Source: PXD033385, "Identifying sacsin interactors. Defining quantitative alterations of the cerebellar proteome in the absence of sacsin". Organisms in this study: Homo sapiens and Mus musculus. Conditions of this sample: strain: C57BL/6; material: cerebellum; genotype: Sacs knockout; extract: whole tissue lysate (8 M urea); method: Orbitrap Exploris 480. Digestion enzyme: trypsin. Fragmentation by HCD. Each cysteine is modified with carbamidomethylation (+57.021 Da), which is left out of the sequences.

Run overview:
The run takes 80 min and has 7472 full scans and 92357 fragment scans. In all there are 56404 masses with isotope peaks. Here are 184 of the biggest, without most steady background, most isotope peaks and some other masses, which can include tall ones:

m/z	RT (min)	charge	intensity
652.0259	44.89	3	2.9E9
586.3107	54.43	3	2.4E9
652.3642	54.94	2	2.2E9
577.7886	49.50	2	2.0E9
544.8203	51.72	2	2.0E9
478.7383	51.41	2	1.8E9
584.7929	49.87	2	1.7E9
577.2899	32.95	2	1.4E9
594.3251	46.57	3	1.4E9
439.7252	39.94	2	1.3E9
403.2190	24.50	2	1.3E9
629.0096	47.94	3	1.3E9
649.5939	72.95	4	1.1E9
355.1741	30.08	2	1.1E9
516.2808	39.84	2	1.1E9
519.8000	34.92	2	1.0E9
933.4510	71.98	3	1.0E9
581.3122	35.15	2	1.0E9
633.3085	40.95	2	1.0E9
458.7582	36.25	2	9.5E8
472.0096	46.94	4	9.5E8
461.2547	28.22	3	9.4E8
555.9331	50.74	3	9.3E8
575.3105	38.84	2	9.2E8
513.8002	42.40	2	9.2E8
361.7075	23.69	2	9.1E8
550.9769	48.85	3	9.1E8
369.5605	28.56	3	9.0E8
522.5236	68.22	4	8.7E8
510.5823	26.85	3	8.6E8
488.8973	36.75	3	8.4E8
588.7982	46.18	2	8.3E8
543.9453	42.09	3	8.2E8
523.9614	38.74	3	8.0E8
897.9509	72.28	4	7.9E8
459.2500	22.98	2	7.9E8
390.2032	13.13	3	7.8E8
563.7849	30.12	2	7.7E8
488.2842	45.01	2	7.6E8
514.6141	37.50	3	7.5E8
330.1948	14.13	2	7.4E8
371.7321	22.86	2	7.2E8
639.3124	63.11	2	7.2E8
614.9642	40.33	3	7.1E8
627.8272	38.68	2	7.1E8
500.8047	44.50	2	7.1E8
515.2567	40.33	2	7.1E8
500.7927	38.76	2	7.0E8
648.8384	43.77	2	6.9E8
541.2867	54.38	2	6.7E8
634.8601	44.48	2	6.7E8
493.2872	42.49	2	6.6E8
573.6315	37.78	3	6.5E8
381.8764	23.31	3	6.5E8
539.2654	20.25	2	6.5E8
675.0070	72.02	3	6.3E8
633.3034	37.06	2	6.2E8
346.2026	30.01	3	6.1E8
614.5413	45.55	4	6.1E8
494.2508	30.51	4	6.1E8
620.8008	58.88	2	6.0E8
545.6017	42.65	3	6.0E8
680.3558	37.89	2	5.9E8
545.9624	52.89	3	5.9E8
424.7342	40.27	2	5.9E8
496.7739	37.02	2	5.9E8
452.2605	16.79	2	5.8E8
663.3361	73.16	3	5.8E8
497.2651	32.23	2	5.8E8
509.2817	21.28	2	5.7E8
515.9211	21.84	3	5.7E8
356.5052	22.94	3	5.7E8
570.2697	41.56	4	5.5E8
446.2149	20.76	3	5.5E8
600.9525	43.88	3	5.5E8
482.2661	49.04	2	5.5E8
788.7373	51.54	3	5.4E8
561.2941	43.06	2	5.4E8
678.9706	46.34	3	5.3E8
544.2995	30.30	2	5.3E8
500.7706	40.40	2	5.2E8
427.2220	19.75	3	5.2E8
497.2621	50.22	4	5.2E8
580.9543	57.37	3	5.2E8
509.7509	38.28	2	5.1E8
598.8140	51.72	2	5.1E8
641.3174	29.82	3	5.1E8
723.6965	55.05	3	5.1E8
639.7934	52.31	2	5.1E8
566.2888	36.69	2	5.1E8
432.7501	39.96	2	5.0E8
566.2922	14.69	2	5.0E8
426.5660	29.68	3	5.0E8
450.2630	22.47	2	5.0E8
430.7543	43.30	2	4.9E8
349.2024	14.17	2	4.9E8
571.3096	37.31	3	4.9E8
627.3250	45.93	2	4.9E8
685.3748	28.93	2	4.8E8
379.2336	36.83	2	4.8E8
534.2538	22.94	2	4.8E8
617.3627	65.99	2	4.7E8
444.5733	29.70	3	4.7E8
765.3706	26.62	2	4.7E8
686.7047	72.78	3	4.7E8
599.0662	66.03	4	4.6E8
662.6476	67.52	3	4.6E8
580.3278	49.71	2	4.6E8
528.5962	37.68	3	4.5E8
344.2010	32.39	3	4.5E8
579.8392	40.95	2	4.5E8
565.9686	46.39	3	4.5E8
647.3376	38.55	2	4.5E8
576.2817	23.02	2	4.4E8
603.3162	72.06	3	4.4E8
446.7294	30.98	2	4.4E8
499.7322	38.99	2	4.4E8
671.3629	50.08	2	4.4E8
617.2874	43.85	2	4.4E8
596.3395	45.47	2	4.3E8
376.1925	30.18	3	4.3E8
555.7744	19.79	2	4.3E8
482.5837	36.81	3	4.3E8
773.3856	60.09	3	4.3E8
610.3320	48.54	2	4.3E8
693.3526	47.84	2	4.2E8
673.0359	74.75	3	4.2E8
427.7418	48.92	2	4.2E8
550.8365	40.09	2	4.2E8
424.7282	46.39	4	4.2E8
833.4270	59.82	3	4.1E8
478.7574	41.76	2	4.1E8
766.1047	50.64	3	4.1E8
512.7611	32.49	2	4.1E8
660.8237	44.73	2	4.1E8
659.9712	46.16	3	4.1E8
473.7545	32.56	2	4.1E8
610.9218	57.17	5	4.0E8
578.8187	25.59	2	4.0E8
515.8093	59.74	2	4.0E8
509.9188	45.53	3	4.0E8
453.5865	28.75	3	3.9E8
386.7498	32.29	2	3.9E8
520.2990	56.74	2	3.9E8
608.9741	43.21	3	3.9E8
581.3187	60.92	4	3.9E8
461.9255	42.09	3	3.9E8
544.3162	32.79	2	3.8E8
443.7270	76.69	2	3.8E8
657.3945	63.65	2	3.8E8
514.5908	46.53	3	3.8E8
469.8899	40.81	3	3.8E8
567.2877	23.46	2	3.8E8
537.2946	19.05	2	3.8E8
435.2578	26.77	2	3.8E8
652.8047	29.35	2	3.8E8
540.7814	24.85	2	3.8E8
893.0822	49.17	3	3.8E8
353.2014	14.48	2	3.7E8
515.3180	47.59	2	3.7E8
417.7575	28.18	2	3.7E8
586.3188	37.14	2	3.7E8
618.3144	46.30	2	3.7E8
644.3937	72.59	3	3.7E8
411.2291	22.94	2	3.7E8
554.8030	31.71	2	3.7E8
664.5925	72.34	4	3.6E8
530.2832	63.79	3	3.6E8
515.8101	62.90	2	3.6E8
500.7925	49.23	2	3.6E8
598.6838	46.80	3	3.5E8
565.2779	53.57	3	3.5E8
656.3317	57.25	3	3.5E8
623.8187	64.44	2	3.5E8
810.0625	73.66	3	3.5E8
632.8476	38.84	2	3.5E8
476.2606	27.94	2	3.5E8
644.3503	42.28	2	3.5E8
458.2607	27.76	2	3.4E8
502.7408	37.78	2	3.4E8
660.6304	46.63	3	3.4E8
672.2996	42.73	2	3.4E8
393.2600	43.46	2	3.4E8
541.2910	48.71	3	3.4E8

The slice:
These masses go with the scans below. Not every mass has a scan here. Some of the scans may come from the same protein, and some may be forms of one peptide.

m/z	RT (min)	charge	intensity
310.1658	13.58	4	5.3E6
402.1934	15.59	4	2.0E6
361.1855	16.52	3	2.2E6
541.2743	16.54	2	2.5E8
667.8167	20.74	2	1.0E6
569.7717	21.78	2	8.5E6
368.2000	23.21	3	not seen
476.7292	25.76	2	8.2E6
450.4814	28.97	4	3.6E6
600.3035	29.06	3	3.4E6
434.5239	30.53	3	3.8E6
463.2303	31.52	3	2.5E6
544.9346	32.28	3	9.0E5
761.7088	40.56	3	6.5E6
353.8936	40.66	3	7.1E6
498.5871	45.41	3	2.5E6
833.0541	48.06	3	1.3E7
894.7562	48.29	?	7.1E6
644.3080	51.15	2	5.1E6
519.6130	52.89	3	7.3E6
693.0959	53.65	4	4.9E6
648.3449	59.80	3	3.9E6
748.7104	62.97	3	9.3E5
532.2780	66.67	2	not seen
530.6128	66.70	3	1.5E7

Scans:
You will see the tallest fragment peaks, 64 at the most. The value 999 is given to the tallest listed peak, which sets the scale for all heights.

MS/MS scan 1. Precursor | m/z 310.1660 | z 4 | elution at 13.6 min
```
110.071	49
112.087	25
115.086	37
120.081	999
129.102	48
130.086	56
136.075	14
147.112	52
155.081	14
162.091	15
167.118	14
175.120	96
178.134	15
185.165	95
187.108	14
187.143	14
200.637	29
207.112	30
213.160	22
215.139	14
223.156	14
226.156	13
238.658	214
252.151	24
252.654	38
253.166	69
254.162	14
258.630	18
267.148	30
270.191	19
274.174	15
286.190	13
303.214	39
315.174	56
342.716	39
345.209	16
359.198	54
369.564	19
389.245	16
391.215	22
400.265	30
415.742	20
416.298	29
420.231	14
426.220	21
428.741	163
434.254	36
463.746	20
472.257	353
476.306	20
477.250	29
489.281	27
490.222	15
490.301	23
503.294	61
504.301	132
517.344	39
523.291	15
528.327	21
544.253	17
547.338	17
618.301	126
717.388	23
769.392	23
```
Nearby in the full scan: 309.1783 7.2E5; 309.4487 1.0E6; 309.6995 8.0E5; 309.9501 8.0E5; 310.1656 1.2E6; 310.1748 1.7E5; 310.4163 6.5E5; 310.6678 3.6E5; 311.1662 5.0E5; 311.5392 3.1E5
What each peak is: 175.120 -> y(1) +R; 303.214 -> y(2) +K; 400.265 -> y(3) +P; 200.637 -> y(3)^2+; 528.327 -> y(5) +GA; 342.716 -> y(6)^2+ +R; 428.741 -> y(8)^2+ +GD; 472.257 -> y(9)^2+ +S; 315.174 -> y(9)^3+; 286.190 -> y(2)-17; 420.231 -> y(8)-17^2+; 463.746 -> y(9)-17^2+; 267.148 -> a(2); 226.156 -> internal-PK; 112.087 -> immonium R-17; 120.081 -> immonium F
Proposed sequence: FFSGDRGAPKR
Estimated confidence: firm, 99%

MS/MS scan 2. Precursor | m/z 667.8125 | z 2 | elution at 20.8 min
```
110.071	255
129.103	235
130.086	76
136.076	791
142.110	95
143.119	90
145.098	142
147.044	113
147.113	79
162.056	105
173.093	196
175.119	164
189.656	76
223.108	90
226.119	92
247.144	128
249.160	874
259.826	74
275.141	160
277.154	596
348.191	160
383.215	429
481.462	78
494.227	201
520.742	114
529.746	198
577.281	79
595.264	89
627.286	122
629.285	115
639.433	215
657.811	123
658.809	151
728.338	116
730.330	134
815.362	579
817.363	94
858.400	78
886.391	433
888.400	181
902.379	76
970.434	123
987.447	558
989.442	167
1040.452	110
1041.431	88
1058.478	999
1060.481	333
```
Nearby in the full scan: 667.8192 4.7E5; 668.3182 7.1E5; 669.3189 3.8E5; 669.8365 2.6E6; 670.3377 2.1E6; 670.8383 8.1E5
What each peak is: 175.119 -> y(1) +R; 383.215 -> y(3) +HA; 815.362 -> y(7); 886.391 -> y(8) +A; 987.447 -> y(9) +T; 494.227 -> y(9)^2+; 1058.478 -> y(10) +A; 529.746 -> y(10)^2+; 277.154 -> b(2) +YL; 348.191 -> b(3) +A; 1040.452 -> y(10)-18; 1041.431 -> y(10)-17; 520.742 -> y(10)-18^2+; 577.281 -> y(11)-18^2+; 249.160 -> a(2); 658.809 -> prec-18^2+; 145.098 -> internal-AT-28; 173.093 -> internal-AT; 110.071 -> immonium H; 136.076 -> immonium Y
Proposed sequence: YLATAST(-h2o)M(ox)DHAR
Estimated confidence: tentative, 45%
Not ruled out: YLATAS(-h2o)TM(ox)DHAR (speculative, 20%); YLATASTM(ox)D(-h2o)HAR (speculative, 20%)
The site of the modification is ambiguous.

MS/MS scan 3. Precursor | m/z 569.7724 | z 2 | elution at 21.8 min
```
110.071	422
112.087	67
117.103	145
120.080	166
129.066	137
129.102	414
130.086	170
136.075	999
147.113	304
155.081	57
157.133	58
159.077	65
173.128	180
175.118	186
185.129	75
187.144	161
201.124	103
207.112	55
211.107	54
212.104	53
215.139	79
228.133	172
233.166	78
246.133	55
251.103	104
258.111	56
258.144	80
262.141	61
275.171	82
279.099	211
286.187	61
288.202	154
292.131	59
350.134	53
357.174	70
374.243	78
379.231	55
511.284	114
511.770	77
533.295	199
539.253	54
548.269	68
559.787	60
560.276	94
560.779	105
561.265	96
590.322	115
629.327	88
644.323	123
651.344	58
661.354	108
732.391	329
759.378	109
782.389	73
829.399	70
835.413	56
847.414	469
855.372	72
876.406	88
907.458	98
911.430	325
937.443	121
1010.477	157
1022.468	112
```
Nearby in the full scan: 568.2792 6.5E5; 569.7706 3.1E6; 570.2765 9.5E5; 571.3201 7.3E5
What each peak is: 147.113 -> y(1) +K; 262.141 -> y(2) +S(fo); 533.295 -> y(5) +GTL; 661.354 -> y(6) +Q; 732.391 -> y(7) +A; 847.414 -> y(8) +D; 1010.477 -> y(9) +Y; 129.066 -> b(2) +GA; 292.131 -> b(3) +Y; 129.102 -> y(1)-18; 130.086 -> y(1)-17; 258.144 -> y(5)-18^2+; 644.323 -> y(6)-17; 829.399 -> y(8)-18; 561.265 -> prec-17^2+; 350.134 -> internal-AYD; 136.075 -> immonium Y
Proposed sequence: GAYDAQGTLS(fo)K
Estimated confidence: good, 85%

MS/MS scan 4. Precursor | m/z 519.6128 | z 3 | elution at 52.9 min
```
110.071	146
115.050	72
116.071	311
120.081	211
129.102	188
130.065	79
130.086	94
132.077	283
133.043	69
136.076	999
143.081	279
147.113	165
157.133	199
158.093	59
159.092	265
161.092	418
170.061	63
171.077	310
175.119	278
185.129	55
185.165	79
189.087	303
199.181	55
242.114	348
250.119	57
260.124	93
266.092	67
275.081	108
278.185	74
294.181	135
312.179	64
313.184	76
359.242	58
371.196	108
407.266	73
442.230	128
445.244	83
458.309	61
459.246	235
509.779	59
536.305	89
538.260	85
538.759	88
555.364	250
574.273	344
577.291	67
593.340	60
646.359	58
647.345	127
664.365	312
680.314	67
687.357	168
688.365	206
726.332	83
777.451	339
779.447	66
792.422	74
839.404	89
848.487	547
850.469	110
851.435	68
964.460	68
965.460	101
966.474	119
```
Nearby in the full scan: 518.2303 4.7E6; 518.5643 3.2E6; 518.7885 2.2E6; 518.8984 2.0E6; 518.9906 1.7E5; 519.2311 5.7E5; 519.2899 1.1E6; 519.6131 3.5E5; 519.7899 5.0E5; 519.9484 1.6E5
What each peak is: 175.119 -> y(1) +R; 359.242 -> y(3) +AI; 458.309 -> y(4) +V; 555.364 -> y(5) +P; 278.185 -> y(5)^2+; 726.332 -> b(7); 839.404 -> b(8) +L; 158.093 -> y(1)-17; 110.071 -> immonium H; 136.076 -> immonium Y
Proposed sequence: GAEHMSLLYPVAIR
Estimated confidence: good, 90%
Looks chimeric with: NCWQNYLDFHR (3+, m/z 518.23): 275.081 -> b(2); 312.179 -> y(2); 459.246 -> y(3); 574.273 -> y(4); 687.357 -> y(5); 964.460 -> y(7)

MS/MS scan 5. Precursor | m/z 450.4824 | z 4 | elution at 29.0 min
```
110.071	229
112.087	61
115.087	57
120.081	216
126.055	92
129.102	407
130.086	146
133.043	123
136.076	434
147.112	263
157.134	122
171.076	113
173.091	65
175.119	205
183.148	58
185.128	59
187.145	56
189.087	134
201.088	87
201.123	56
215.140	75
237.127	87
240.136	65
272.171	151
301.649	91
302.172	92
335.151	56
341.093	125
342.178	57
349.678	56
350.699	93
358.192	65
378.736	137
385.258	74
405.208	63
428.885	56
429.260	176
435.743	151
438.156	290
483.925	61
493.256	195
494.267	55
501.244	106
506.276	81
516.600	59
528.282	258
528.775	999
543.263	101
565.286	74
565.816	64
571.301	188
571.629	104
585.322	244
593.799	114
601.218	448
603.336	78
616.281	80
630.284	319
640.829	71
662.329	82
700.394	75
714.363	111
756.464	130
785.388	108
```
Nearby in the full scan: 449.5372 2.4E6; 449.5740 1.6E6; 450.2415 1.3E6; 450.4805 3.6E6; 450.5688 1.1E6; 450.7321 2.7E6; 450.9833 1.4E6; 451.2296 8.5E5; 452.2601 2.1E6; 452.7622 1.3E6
What each peak is: 175.119 -> y(1) +R; 272.171 -> y(2) +P; 385.258 -> y(3) +L; 435.743 -> y(7)^2+; 493.256 -> y(8)^2+ +D; 528.775 -> y(9)^2+ +A; 585.322 -> y(10)^2+ +L; 528.282 -> y(13)^3+ +RQE; 571.301 -> y(14)^3+ +E; 501.244 -> b(4); 630.284 -> b(5) +E; 543.263 -> b(9)^2+; 640.829 -> y(11)-18^2+; 189.087 -> a(2); 112.087 -> immonium R-17
Proposed sequence: SERQELADRAEELPR
Estimated confidence: firm, 99%

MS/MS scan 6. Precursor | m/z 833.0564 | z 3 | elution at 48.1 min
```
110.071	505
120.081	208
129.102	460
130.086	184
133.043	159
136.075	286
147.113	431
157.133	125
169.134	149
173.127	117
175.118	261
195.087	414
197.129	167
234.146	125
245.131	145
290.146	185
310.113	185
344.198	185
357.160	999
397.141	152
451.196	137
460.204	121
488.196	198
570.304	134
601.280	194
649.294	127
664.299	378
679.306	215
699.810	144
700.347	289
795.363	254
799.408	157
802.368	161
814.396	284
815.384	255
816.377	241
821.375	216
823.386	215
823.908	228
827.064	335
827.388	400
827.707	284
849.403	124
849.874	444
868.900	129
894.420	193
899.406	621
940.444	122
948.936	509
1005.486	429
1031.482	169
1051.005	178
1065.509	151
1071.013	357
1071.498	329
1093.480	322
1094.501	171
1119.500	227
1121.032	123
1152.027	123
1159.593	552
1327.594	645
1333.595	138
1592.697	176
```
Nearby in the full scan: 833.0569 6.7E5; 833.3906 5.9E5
What each peak is: 175.118 -> y(1) +R; 290.146 -> y(2) +D; 795.363 -> y(7); 894.420 -> y(8) +V; 1031.482 -> y(9) +H; 1333.595 -> y(12) +NST; 1592.697 -> y(14) +CV; 1051.005 -> y(19)^2+; 1094.501 -> y(20)^2+ +S; 1152.027 -> y(21)^2+ +D; 195.087 -> b(2) +GH; 310.113 -> b(3) +D; 397.141 -> b(4) +S; 802.368 -> b(15)^2+; 601.280 -> y(11)-18^2+; 827.064 -> prec-18^3+; 827.388 -> prec-17^3+; 110.071 -> immonium H; 120.081 -> immonium F; 133.043 -> immonium C(cam)
Proposed sequence: GHDSPINAICVNSTHVFTAADDR
Estimated confidence: good, 90%

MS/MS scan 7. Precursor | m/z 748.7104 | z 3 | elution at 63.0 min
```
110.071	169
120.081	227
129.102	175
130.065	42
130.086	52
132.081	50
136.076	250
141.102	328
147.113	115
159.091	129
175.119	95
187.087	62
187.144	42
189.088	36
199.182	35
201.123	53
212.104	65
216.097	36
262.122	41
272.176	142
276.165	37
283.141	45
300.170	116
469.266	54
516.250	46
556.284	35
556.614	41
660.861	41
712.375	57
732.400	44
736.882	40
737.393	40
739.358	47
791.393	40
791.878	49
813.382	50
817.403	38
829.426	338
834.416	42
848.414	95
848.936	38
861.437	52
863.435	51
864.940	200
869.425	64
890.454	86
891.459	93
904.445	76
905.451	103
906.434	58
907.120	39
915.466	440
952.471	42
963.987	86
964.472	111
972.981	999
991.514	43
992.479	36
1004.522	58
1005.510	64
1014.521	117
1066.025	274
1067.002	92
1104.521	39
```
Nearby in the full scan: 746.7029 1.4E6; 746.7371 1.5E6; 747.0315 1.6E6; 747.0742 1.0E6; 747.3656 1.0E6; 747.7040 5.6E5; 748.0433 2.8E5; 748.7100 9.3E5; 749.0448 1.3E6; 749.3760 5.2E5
What each peak is: 175.119 -> y(1) +R; 556.284 -> y(4) +AFY; 712.375 -> y(6) +GV; 736.882 -> y(12)^2+; 829.426 -> y(14)^2+ +GQ; 864.940 -> y(15)^2+ +A; 915.466 -> y(16)^2+ +T; 972.981 -> y(17)^2+ +D; 1066.025 -> y(18)^2+ +W; 300.170 -> b(2) +IW; 516.250 -> b(4) +DT; 963.987 -> y(17)-18^2+; 964.472 -> y(17)-17^2+; 272.176 -> a(2); 201.123 -> internal-SL; 216.097 -> internal-QS; 120.081 -> immonium F; 136.076 -> immonium Y; 159.091 -> immonium W
Proposed sequence: IWDTAGQERFQSLGVAFYR
Estimated confidence: firm, 99%

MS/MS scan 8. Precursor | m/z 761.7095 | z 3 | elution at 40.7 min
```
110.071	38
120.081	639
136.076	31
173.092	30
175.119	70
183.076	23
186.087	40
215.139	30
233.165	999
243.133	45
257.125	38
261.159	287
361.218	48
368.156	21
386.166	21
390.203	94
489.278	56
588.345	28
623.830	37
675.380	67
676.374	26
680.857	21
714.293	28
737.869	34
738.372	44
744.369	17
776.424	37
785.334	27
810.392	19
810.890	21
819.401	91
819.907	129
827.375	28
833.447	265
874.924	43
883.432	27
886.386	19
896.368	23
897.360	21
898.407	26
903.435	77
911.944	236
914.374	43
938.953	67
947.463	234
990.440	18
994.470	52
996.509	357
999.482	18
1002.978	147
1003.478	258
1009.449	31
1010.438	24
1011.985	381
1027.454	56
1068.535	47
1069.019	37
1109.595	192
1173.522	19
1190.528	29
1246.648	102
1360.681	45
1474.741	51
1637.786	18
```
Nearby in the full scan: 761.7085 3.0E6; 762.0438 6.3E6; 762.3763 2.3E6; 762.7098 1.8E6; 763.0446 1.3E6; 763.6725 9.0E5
What each peak is: 175.119 -> y(1) +R; 361.218 -> y(3) +SV; 489.278 -> y(4) +Q; 588.345 -> y(5) +V; 675.380 -> y(6) +S; 776.424 -> y(7) +T; 833.447 -> y(8) +G; 996.509 -> y(9) +Y; 1109.595 -> y(10) +L; 1246.648 -> y(11) +H; 623.830 -> y(11)^2+; 1360.681 -> y(12) +N; 680.857 -> y(12)^2+; 1474.741 -> y(13) +N; 737.869 -> y(13)^2+; 1637.786 -> y(14) +Y; 819.401 -> y(14)^2+; 883.432 -> y(15)^2+ +Q; 911.944 -> y(16)^2+ +G; 947.463 -> y(17)^2+ +A; 1011.985 -> y(18)^2+ +E; 1068.535 -> y(19)^2+ +I; 261.159 -> b(2) +FI; 390.203 -> b(3) +E; 810.392 -> y(14)-18^2+; 810.890 -> y(14)-17^2+; 874.924 -> y(15)-17^2+; 903.435 -> y(16)-17^2+; 938.953 -> y(17)-17^2+; 1002.978 -> y(18)-18^2+; 1003.478 -> y(18)-17^2+; 233.165 -> a(2); 186.087 -> internal-GQ; 215.139 -> internal-IE-28; 243.133 -> internal-IE; 257.125 -> internal-AGQ; 386.166 -> internal-EAGQ; 110.071 -> immonium H; 120.081 -> immonium F; 136.076 -> immonium Y; 738.372 -> y(13)^2+ M+1; 819.907 -> y(14)^2+ M+1
Proposed sequence: FIEAGQYNNHLYGTSVQSVR
Estimated confidence: firm, 99%

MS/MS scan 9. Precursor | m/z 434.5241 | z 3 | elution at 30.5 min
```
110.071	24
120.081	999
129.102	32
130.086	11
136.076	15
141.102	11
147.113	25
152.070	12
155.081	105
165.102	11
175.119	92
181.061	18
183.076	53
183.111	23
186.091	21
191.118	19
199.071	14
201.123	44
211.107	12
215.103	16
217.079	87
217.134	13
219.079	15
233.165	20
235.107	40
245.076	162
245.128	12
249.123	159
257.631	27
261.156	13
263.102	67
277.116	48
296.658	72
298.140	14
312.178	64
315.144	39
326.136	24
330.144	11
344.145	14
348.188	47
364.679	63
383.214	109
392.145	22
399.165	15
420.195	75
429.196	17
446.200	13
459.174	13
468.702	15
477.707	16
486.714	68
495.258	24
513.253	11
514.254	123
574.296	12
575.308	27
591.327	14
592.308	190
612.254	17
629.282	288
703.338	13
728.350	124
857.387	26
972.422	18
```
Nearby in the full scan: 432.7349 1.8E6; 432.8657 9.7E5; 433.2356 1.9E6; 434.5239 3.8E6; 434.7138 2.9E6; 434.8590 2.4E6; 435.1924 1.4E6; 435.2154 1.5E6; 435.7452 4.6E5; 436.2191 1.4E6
What each peak is: 175.119 -> y(1) +R; 312.178 -> y(2) +H; 383.214 -> y(3) +A; 514.254 -> y(4) +M; 257.631 -> y(4)^2+; 629.282 -> y(5) +D; 315.144 -> y(5)^2+; 728.350 -> y(6) +V; 364.679 -> y(6)^2+; 857.387 -> y(7) +E; 429.196 -> y(7)^2+; 972.422 -> y(8) +D; 486.714 -> y(8)^2+; 183.076 -> b(2) +(pyro)-EA; 330.144 -> b(3) +F; 612.254 -> y(5)-17; 420.195 -> y(7)-18^2+; 477.707 -> y(8)-18^2+; 155.081 -> a(2); 215.103 -> internal-VD; 217.079 -> internal-DE-28; 235.107 -> internal-FD-28; 245.076 -> internal-DE; 263.102 -> internal-FD; 326.136 -> internal-DEV-18; 344.145 -> internal-DEV; 392.145 -> internal-FDE; 459.174 -> internal-DEVD; 110.071 -> immonium H; 120.081 -> immonium F
Proposed sequence: (pyro)-EAFDEVDMAHR
Estimated confidence: fair, 70%

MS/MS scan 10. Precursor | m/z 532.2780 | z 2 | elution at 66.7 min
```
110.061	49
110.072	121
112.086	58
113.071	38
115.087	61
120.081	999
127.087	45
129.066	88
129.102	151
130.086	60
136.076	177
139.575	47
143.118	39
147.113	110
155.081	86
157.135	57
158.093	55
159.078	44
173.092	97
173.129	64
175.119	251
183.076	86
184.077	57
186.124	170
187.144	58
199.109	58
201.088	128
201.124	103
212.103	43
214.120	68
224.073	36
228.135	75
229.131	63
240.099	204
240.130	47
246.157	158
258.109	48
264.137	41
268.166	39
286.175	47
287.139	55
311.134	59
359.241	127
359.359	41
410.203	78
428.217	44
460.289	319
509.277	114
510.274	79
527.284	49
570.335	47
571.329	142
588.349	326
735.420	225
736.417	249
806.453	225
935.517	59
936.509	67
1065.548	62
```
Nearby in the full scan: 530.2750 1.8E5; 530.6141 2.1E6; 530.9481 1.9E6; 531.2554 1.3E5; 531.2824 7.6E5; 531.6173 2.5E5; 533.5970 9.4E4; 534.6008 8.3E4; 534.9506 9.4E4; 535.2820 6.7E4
What each peak is: 175.119 -> y(1) +R; 246.157 -> y(2) +A; 359.241 -> y(3) +I; 460.289 -> y(4) +T; 588.349 -> y(5) +Q; 735.420 -> y(6) +F; 806.453 -> y(7) +A; 258.109 -> b(2) +EQ; 158.093 -> y(1)-17; 229.131 -> y(2)-17; 570.335 -> y(5)-18; 240.099 -> b(2)-18; 311.134 -> b(3)-18; 268.166 -> internal-TIA-18; 286.175 -> internal-TIA; 112.086 -> immonium R-17; 120.081 -> immonium F
Proposed sequence: EQAFQTIAR
Estimated confidence: firm, 99%

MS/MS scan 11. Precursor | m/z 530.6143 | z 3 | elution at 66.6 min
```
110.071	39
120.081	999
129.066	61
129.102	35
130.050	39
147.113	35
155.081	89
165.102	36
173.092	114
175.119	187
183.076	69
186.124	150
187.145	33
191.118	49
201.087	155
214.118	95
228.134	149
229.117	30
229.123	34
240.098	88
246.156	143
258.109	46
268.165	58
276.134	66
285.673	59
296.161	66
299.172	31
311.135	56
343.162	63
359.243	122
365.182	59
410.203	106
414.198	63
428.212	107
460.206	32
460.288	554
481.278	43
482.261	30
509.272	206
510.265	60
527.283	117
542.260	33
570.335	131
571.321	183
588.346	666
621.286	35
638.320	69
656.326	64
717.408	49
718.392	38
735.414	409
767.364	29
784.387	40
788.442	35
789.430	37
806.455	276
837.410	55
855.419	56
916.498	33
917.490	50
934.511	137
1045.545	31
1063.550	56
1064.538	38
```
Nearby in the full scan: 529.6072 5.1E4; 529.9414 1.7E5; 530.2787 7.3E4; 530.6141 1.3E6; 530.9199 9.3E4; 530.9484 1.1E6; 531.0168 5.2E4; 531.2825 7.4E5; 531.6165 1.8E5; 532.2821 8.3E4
Against scan 10, the neutral mass is about 526.28 Da heavier. The peaks in common include scan 10's y(1), y(2), y(3), y(4), y(5), y(6) and y(7). Shifted by that mass: that scan's b(2) to 784.387 (b(7) here).
What each peak is: 175.119 -> y(1) +R; 246.156 -> y(2) +A; 359.243 -> y(3) +I; 460.288 -> y(4) +T; 588.346 -> y(5) +Q; 735.414 -> y(6) +F; 806.455 -> y(7) +A; 934.511 -> y(8) +Q; 1063.550 -> y(9) +E; 201.087 -> b(2) +EA; 428.212 -> b(4) +IN; 527.283 -> b(5) +V; 656.326 -> b(6) +E; 784.387 -> b(7) +Q; 855.419 -> b(8) +A; 570.335 -> y(5)-18; 571.321 -> y(5)-17; 285.673 -> y(5)-18^2+; 717.408 -> y(6)-18; 718.392 -> y(6)-17; 788.442 -> y(7)-18; 789.430 -> y(7)-17; 916.498 -> y(8)-18; 917.490 -> y(8)-17; 1045.545 -> y(9)-18; 183.076 -> b(2)-18; 296.161 -> b(3)-18; 410.203 -> b(4)-18; 509.272 -> b(5)-18; 638.320 -> b(6)-18; 767.364 -> b(7)-17; 837.410 -> b(8)-18; 173.092 -> a(2); 186.124 -> internal-NV-28; 214.118 -> internal-NV; 228.134 -> internal-IN; 229.117 -> internal-VE; 240.098 -> internal-EQ-18; 258.109 -> internal-EQ; 276.134 -> internal-FQ; 299.172 -> internal-AIN; 343.162 -> internal-NVE; 120.081 -> immonium F
Proposed sequence: EAINVEQAFQTIAR
Estimated confidence: firm, 99%

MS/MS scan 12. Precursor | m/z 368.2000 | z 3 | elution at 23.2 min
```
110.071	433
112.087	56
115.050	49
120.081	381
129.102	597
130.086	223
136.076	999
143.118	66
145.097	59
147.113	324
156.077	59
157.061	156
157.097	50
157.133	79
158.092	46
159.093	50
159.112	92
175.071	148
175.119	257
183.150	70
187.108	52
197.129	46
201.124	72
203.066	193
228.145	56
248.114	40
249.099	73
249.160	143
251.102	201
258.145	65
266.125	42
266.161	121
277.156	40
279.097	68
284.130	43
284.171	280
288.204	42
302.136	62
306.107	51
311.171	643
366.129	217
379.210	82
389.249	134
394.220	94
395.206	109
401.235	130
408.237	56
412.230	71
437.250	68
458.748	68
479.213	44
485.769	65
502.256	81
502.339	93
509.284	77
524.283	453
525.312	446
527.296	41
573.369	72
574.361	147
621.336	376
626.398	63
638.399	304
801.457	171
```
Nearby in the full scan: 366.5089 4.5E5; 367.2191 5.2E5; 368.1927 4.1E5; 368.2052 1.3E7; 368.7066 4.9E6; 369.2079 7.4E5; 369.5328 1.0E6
What each peak is: 147.113 -> y(1) +K; 284.171 -> y(2) +H; 412.230 -> y(3) +Q; 525.312 -> y(4) +L; 638.399 -> y(5) +I; 801.457 -> y(6) +Y; 401.235 -> y(6)^2+; 458.748 -> y(7)^2+ +D; 502.256 -> y(8)^2+ +S; 187.108 -> b(2) +VS; 302.136 -> b(3) +D; 129.102 -> y(1)-18; 130.086 -> y(1)-17; 266.161 -> y(2)-18; 394.220 -> y(3)-18; 395.206 -> y(3)-17; 159.112 -> a(2); 366.129 -> internal-SDY; 379.210 -> internal-LQH; 479.213 -> internal-SDYI; 110.071 -> immonium H; 136.076 -> immonium Y
Proposed sequence: VSDYILQHK
Estimated confidence: firm, 99%

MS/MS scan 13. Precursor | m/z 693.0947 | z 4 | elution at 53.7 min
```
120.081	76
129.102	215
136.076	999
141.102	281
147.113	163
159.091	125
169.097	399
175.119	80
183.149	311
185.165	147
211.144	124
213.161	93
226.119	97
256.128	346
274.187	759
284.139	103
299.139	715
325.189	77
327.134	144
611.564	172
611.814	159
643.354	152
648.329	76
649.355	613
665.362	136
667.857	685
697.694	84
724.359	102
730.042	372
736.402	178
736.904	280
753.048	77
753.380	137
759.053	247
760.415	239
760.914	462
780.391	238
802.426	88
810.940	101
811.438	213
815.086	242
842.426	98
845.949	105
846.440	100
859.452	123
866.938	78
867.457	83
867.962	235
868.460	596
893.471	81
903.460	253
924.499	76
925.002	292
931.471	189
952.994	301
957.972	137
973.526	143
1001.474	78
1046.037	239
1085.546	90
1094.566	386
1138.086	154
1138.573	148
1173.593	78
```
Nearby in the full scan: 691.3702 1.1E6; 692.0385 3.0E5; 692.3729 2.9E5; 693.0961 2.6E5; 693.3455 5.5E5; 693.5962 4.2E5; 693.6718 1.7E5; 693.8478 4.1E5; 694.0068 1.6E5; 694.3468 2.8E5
What each peak is: 175.119 -> y(1) +R; 274.187 -> y(2) +V; 665.362 -> y(5) +LYD; 780.391 -> y(6) +D; 893.471 -> y(7) +I; 845.949 -> y(14)^2+; 903.460 -> y(15)^2+ +D; 952.994 -> y(16)^2+ +V; 1046.037 -> y(17)^2+ +W; 697.694 -> y(17)^3+; 1094.566 -> y(18)^2+ +P; 730.042 -> y(18)^3+; 1138.086 -> y(19)^2+ +S; 759.053 -> y(19)^3+; 1173.593 -> y(20)^2+ +A; 815.086 -> y(21)^3+ +P; 611.564 -> y(21)^4+; 327.134 -> b(2) +YY; 648.329 -> y(5)-17; 736.402 -> y(12)-18^2+; 736.904 -> y(12)-17^2+; 1085.546 -> y(18)-18^2+; 299.139 -> a(2); 141.102 -> internal-PA-28; 169.097 -> internal-PA; 256.128 -> internal-PAS; 284.139 -> internal-PW; 136.076 -> immonium Y; 159.091 -> immonium W; 611.814 -> y(21)^4+ M+1
Proposed sequence: YYPASPWVDNSRTPNKIDLYDVR
Estimated confidence: firm, 99%

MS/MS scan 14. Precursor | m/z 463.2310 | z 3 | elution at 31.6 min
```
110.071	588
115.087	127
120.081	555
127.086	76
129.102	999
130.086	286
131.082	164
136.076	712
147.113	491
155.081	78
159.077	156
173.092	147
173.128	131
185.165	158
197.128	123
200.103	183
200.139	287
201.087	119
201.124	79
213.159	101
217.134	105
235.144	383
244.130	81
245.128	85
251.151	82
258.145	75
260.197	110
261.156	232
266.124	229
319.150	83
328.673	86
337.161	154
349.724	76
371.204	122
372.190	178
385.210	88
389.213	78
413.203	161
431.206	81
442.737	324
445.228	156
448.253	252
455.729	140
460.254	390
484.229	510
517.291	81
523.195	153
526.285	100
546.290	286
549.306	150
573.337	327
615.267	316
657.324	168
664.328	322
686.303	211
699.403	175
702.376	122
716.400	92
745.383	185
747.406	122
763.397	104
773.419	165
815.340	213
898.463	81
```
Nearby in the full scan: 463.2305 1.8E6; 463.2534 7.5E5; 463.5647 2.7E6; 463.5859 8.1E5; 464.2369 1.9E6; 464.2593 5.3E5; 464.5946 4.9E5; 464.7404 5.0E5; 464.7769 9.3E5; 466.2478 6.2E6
What each peak is: 147.113 -> y(1) +K; 261.156 -> y(2) +N; 131.082 -> y(2)^2+; 389.213 -> y(3) +Q; 460.254 -> y(4) +A; 573.337 -> y(5) +L; 702.376 -> y(6) +E; 773.419 -> y(7) +A; 266.124 -> b(2) +HQ; 337.161 -> b(3) +A; 484.229 -> b(4) +F; 615.267 -> b(5) +M; 686.303 -> b(6) +A; 815.340 -> b(7) +E; 129.102 -> y(1)-18; 130.086 -> y(1)-17; 244.130 -> y(2)-17; 371.204 -> y(3)-18; 372.190 -> y(3)-17; 319.150 -> b(3)-18; 173.092 -> internal-AE-28; 200.103 -> internal-QA; 201.087 -> internal-AE; 385.210 -> internal-AELA; 110.071 -> immonium H; 120.081 -> immonium F
Proposed sequence: HQAFMAELAQNK
Estimated confidence: firm, 99%

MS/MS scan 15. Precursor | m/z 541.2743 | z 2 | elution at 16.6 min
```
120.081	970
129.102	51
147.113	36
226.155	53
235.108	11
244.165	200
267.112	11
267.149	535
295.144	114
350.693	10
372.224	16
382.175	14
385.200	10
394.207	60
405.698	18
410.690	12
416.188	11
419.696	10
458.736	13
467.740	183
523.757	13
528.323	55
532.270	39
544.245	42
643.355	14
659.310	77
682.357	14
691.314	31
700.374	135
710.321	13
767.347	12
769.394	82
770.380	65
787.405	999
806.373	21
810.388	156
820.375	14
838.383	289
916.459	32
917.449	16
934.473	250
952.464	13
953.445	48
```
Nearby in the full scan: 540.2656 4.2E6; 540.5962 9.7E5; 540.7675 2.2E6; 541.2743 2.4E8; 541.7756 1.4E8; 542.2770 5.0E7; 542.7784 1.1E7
Compared with scan 1, this peptide measures about 156.10 Da lighter. Moved by the same mass, divided by the ion's charge: that scan's y(2) to 147.113 (y(1) here), y(3) to 244.165 (y(2) here), y(5) to 372.224 (y(4) here), y(8)^2+ to 350.693 (y(7)^2+ here), y(9)^2+ to 394.207 (y(8)^2+ here).
What each peak is: 147.113 -> y(1) +K; 244.165 -> y(2) +P; 372.224 -> y(4) +GA; 528.323 -> y(5) +R; 643.355 -> y(6) +D; 700.374 -> y(7) +G; 350.693 -> y(7)^2+; 787.405 -> y(8) +S; 394.207 -> y(8)^2+; 934.473 -> y(9) +F; 467.740 -> y(9)^2+; 295.144 -> b(2) +FF; 382.175 -> b(3) +S; 710.321 -> b(6) +GDR; 767.347 -> b(7) +G; 838.383 -> b(8) +A; 419.696 -> b(8)^2+; 129.102 -> y(1)-18; 226.155 -> y(2)-18; 682.357 -> y(7)-18; 769.394 -> y(8)-18; 770.380 -> y(8)-17; 385.200 -> y(8)-18^2+; 916.459 -> y(9)-18; 917.449 -> y(9)-17; 458.736 -> y(9)-18^2+; 820.375 -> b(8)-18; 410.690 -> b(8)-18^2+; 267.149 -> a(2); 810.388 -> a(8); 532.270 -> prec-18^2+; 235.108 -> internal-FS; 416.188 -> internal-SGDR; 120.081 -> immonium F
Proposed sequence: FFSGDRGAPK
Estimated confidence: firm, 99%

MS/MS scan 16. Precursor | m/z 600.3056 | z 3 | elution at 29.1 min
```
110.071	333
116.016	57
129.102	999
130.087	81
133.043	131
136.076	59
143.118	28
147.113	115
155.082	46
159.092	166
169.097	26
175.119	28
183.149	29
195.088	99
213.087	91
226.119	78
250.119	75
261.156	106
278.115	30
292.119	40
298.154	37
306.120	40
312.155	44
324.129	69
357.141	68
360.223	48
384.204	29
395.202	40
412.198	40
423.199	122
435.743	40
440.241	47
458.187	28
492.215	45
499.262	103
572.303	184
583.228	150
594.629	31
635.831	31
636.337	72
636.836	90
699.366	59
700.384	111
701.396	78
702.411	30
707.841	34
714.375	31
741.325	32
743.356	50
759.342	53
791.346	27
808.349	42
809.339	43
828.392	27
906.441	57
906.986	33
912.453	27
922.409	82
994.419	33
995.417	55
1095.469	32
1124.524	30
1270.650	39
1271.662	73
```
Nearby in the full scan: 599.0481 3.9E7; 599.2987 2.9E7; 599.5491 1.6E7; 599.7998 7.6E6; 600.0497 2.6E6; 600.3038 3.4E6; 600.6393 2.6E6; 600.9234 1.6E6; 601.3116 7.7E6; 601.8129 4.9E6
What each peak is: 175.119 -> y(1) +R; 714.375 -> y(6); 435.743 -> y(7)^2+ +R; 743.356 -> b(6); 707.841 -> b(12)^2+; 594.629 -> prec-17^3+
Proposed sequence: SERQELADRAEELPR
Estimated confidence: good, 90%

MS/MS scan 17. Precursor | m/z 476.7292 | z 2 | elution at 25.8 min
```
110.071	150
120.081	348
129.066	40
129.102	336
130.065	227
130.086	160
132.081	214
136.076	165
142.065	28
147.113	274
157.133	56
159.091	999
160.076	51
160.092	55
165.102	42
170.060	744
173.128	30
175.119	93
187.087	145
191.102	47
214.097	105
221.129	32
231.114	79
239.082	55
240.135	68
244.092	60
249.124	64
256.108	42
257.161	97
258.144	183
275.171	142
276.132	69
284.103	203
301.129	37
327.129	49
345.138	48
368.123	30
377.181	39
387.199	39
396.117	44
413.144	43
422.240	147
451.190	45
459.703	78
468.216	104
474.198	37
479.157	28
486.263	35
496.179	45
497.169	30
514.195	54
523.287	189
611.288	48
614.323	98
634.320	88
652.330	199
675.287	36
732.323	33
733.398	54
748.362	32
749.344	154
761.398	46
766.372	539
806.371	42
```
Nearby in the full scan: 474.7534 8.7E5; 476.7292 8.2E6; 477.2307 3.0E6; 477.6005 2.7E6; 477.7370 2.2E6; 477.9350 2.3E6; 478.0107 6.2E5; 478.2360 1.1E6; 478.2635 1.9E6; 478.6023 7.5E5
What each peak is: 147.113 -> y(1) +K; 275.171 -> y(2) +Q; 422.240 -> y(3) +F; 523.287 -> y(4) +T; 652.330 -> y(5) +E; 766.372 -> y(6) +N; 301.129 -> b(2) +WN; 129.102 -> y(1)-18; 130.086 -> y(1)-17; 257.161 -> y(2)-18; 258.144 -> y(2)-17; 634.320 -> y(5)-18; 748.362 -> y(6)-18; 749.344 -> y(6)-17; 284.103 -> b(2)-17; 413.144 -> b(3)-17; 514.195 -> b(4)-17; 468.216 -> prec-17^2+; 221.129 -> internal-TF-28; 231.114 -> internal-TF-18; 244.092 -> internal-NE; 249.124 -> internal-TF; 276.132 -> internal-FQ; 327.129 -> internal-NET-18; 345.138 -> internal-NET; 377.181 -> internal-TFQ; 120.081 -> immonium F; 159.091 -> immonium W
Proposed sequence: WNETFQK
Estimated confidence: firm, 99%

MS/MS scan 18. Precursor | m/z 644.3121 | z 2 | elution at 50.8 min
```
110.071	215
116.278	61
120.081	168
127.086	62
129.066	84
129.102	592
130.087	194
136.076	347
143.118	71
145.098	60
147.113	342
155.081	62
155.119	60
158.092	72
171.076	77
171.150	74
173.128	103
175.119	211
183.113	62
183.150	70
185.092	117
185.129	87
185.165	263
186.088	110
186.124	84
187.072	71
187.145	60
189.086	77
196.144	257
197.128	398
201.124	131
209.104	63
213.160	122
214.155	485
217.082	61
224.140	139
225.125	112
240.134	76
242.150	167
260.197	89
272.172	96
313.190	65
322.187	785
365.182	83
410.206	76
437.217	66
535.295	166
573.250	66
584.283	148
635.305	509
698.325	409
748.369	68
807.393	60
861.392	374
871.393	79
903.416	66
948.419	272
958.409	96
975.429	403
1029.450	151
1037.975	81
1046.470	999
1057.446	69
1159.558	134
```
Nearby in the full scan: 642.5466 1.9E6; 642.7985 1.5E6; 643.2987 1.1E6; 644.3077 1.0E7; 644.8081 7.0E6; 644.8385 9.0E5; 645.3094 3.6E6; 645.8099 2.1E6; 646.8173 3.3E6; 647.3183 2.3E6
What each peak is: 175.119 -> y(1) +R; 322.187 -> y(2) +F; 437.217 -> y(3) +D; 584.283 -> y(4) +F; 698.325 -> y(5) +N; 861.392 -> y(6) +Y; 975.429 -> y(7) +N; 1046.470 -> y(8) +A; 1159.558 -> y(9) +L; 242.150 -> b(2) +QL; 313.190 -> b(3) +A; 158.092 -> y(1)-17; 958.409 -> y(7)-17; 1029.450 -> y(8)-17; 224.140 -> b(2)-18; 225.125 -> b(2)-17; 410.206 -> b(4)-17; 948.419 -> b(8)-18; 214.155 -> a(2); 635.305 -> prec-18^2+; 185.129 -> internal-LA; 186.088 -> internal-AN; 120.081 -> immonium F; 136.076 -> immonium Y
Proposed sequence: QLANYNFDFR
Estimated confidence: firm, 99%

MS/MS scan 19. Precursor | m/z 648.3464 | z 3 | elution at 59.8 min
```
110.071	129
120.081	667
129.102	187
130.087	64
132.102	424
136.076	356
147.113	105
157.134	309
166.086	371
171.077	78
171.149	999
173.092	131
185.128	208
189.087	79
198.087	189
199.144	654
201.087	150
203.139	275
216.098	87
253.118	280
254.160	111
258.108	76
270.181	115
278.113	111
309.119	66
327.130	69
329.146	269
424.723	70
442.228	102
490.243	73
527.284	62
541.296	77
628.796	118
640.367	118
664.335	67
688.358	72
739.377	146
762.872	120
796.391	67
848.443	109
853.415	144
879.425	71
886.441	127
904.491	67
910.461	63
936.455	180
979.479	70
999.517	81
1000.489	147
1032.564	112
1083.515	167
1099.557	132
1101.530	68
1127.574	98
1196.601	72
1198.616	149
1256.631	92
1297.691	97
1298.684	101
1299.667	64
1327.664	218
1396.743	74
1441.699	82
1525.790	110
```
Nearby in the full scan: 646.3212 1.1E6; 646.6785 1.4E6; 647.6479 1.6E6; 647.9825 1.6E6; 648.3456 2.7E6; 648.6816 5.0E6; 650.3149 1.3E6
What each peak is: 132.102 -> y(1) +L; 203.139 -> y(2) +A; 199.144 -> b(2) +VV; 270.181 -> b(3) +A; 527.284 -> b(5) +EQ; 640.367 -> b(6) +L; 1297.691 -> b(12); 1525.790 -> b(14) +VE; 185.128 -> y(2)-18; 171.149 -> a(2); 329.146 -> internal-AEQ; 442.228 -> internal-AEQL; 120.081 -> immonium F; 1298.684 -> b(12) M+1
Proposed sequence: VVAEQLFGPRAEVENTAL
Estimated confidence: firm, 99%

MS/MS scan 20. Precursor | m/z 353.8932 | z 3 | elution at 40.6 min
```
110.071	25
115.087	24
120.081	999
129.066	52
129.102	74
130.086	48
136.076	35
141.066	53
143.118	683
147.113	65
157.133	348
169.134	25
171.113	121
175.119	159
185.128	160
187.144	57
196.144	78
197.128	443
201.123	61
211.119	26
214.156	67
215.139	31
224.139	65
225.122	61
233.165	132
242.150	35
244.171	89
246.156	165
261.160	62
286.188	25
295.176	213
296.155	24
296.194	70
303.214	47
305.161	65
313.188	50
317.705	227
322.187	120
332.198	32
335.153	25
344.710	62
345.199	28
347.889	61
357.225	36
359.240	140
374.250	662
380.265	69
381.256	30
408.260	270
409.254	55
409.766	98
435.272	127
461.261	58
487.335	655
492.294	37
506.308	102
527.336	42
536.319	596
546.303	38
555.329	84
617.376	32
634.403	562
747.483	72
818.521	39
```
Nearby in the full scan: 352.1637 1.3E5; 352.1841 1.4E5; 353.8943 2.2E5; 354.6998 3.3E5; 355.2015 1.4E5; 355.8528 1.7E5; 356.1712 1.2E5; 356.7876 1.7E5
What each peak is: 147.113 -> y(1) +K; 303.214 -> y(2) +R; 374.250 -> y(3) +A; 487.335 -> y(4) +L; 244.171 -> y(4)^2+; 634.403 -> y(5) +F; 317.705 -> y(5)^2+; 747.483 -> y(6) +L; 818.521 -> y(7) +A; 409.766 -> y(7)^2+; 242.150 -> b(2) +QL; 313.188 -> b(3) +A; 129.102 -> y(1)-18; 130.086 -> y(1)-17; 286.188 -> y(2)-17; 357.225 -> y(3)-17; 617.376 -> y(5)-17; 224.139 -> b(2)-18; 225.122 -> b(2)-17; 295.176 -> b(3)-18; 408.260 -> b(4)-18; 555.329 -> b(5)-18; 214.156 -> a(2); 347.889 -> prec-18^3+; 157.133 -> internal-LA-28; 185.128 -> internal-LA; 233.165 -> internal-LF-28; 261.160 -> internal-LF; 332.198 -> internal-ALF; 120.081 -> immonium F
Proposed sequence: QLALFLARK
Estimated confidence: firm, 99%

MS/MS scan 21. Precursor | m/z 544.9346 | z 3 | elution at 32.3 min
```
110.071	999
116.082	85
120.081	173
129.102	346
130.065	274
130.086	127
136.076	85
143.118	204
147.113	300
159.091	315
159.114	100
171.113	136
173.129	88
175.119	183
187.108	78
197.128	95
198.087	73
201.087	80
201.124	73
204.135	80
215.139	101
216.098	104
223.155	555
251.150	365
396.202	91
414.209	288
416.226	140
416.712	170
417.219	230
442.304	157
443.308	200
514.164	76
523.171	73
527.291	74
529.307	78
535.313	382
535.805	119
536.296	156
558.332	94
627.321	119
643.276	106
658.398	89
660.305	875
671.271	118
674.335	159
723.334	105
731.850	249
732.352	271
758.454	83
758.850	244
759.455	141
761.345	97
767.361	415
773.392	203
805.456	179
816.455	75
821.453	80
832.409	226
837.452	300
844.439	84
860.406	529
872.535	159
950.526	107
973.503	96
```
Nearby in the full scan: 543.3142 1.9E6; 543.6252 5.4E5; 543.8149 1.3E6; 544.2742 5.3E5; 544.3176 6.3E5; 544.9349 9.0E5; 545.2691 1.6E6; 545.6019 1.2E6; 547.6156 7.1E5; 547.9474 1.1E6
What each peak is: 175.119 -> y(1) +R; 417.219 -> y(3) +NQ; 660.305 -> y(5) +NE; 773.392 -> y(6) +L; 731.850 -> y(11)^2+; 767.361 -> y(12)^2+ +A; 171.113 -> b(2) +VA; 674.335 -> b(6); 860.406 -> b(7) +W; 973.503 -> b(8) +L; 643.276 -> y(5)-17; 723.334 -> y(11)-17^2+; 758.850 -> y(12)-17^2+; 143.118 -> a(2); 832.409 -> a(7); 159.091 -> immonium W; 732.352 -> y(11)^2+ M+1
Proposed sequence: VAMRESWLNENQR
Estimated confidence: firm, 99%

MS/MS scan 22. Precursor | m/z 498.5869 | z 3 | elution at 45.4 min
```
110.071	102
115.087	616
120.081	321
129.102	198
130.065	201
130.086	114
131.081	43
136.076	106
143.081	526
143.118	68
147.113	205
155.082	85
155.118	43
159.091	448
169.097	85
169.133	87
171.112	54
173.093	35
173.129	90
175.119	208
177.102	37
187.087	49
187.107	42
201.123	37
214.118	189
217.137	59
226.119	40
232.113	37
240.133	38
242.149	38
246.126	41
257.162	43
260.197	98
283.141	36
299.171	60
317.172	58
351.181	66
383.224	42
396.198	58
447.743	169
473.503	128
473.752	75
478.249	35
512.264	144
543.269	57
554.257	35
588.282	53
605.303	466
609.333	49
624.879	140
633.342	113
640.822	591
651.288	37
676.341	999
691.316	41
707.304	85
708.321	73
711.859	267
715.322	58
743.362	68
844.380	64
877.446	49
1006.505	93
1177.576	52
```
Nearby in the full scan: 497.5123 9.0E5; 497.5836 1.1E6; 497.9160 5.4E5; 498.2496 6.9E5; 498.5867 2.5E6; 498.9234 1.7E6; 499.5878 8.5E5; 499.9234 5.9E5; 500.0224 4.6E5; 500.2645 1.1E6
What each peak is: 175.119 -> y(1) +R; 609.333 -> y(5); 383.224 -> y(6)^2+ +R; 447.743 -> y(7)^2+ +E; 512.264 -> y(8)^2+ +E; 605.303 -> y(9)^2+ +W; 640.822 -> y(10)^2+ +A; 676.341 -> y(11)^2+ +A; 711.859 -> y(12)^2+ +A; 143.081 -> b(2) +AA; 214.118 -> b(3) +A; 877.446 -> y(7)-17; 115.087 -> a(2); 173.129 -> internal-SL-28; 201.123 -> internal-SL; 120.081 -> immonium F; 159.091 -> immonium W
Proposed sequence: AAAAWEERFSSLR
Estimated confidence: firm, 99%

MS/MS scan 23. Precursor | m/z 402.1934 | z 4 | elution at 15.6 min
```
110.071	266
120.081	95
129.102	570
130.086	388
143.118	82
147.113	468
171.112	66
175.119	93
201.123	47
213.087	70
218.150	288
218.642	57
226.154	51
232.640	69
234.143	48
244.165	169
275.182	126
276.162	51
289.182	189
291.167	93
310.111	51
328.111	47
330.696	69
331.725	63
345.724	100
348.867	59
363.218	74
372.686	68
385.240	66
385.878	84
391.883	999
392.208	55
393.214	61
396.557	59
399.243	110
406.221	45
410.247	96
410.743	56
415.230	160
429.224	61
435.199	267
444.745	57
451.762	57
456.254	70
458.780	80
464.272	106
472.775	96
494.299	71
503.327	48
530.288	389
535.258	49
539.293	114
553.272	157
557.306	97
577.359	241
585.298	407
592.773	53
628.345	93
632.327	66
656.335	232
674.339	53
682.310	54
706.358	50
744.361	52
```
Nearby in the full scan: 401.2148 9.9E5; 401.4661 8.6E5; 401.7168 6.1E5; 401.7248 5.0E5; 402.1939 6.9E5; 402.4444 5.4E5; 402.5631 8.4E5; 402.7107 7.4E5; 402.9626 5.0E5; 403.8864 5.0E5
What each peak is: 147.113 -> y(1) +K; 234.143 -> y(2) +S; 291.167 -> y(3) +G; 744.361 -> b(7); 372.686 -> b(7)^2+; 429.224 -> b(8)^2+ +I; 535.258 -> b(10)^2+ +PD; 592.773 -> b(11)^2+ +D; 129.102 -> y(1)-18; 130.086 -> y(1)-17
Proposed sequence: TRGDKGEIPDDMGSK
Estimated confidence: good, 90%

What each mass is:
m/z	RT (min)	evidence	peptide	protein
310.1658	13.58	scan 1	FFSGDRGAPKR	Mbp (or a close relative)
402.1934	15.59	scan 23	TRGDKGEIPDDMGSK	Dlg1
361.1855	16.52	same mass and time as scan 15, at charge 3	FFSGDRGAPK	Mbp (or a close relative)
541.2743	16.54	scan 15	FFSGDRGAPK	Mbp (or a close relative)
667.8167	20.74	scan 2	YLATAST(-h2o)M(ox)DHAR (site uncertain)	Mbp (or a close relative)
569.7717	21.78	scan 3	GAYDAQGTLS(fo)K	Mbp (or a close relative)
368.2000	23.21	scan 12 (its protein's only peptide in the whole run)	VSDYILQHK	Astn2 (rests on one peptide)
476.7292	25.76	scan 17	WNETFQK	Sdr39u1
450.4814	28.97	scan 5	SERQELADRAEELPR	Sptbn4
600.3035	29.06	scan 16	SERQELADRAEELPR	Sptbn4
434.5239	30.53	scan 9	(pyro)-EAFDEVDMAHR (uncertain)	Adprs, if the peptide is right
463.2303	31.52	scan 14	HQAFMAELAQNK	Sptbn4
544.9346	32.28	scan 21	VAMRESWLNENQR	Sptbn4
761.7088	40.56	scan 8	FIEAGQYNNHLYGTSVQSVR	Dlg1
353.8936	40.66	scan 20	QLALFLARK	Abhd16a
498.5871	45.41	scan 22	AAAAWEERFSSLR	Sptbn4
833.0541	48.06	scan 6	GHDSPINAICVNSTHVFTAADDR	Kif21a
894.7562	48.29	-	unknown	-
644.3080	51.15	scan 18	QLANYNFDFR	Abhd16a
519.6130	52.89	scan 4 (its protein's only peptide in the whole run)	GAEHMSLLYPVAIR	SHF (rests on one peptide)
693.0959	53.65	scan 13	YYPASPWVDNSRTPNKIDLYDVR	Cacna2d1
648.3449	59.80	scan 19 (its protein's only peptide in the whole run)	VVAEQLFGPRAEVENTAL	Rlbp1 (rests on one peptide)
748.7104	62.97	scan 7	IWDTAGQERFQSLGVAFYR	Rab7a
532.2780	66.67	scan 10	EQAFQTIAR	Rab7a
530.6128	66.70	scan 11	EAINVEQAFQTIAR	Rab7a

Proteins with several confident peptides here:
- Scans 1, 2, 3 and 15: 4 peptides of Isoform 4 of Myelin basic protein (Mbp, P04370-4). These scans cover residues 13-24, 43-53 and 167-177 of its 195 residues. Each could also come from a close relative.
- Scans 5, 14, 16, 21 and 22: 4 peptides of Spectrin beta chain (Sptbn4, Q8VIE5). These scans cover residues 439-451, 1342-1353, 2092-2104 and 2227-2241 of its 2561 residues.
- Scans 7, 10 and 11: 3 peptides of Ras-related protein Rab-7a (Rab7a, P51150). These scans cover residues 61-79 and 158-171 of its 207 residues.
- Scans 8 and 23: 2 peptides of Disks large homolog 1 (Dlg1, Q811D0). These scans cover residues 664-678 and 779-798 of its 905 residues.
- Scans 18 and 20: 2 peptides of Phosphatidylserine lipase ABHD16A (Abhd16a, Q9Z1Q2). These scans cover residues 145-154 and 526-534 of its 558 residues.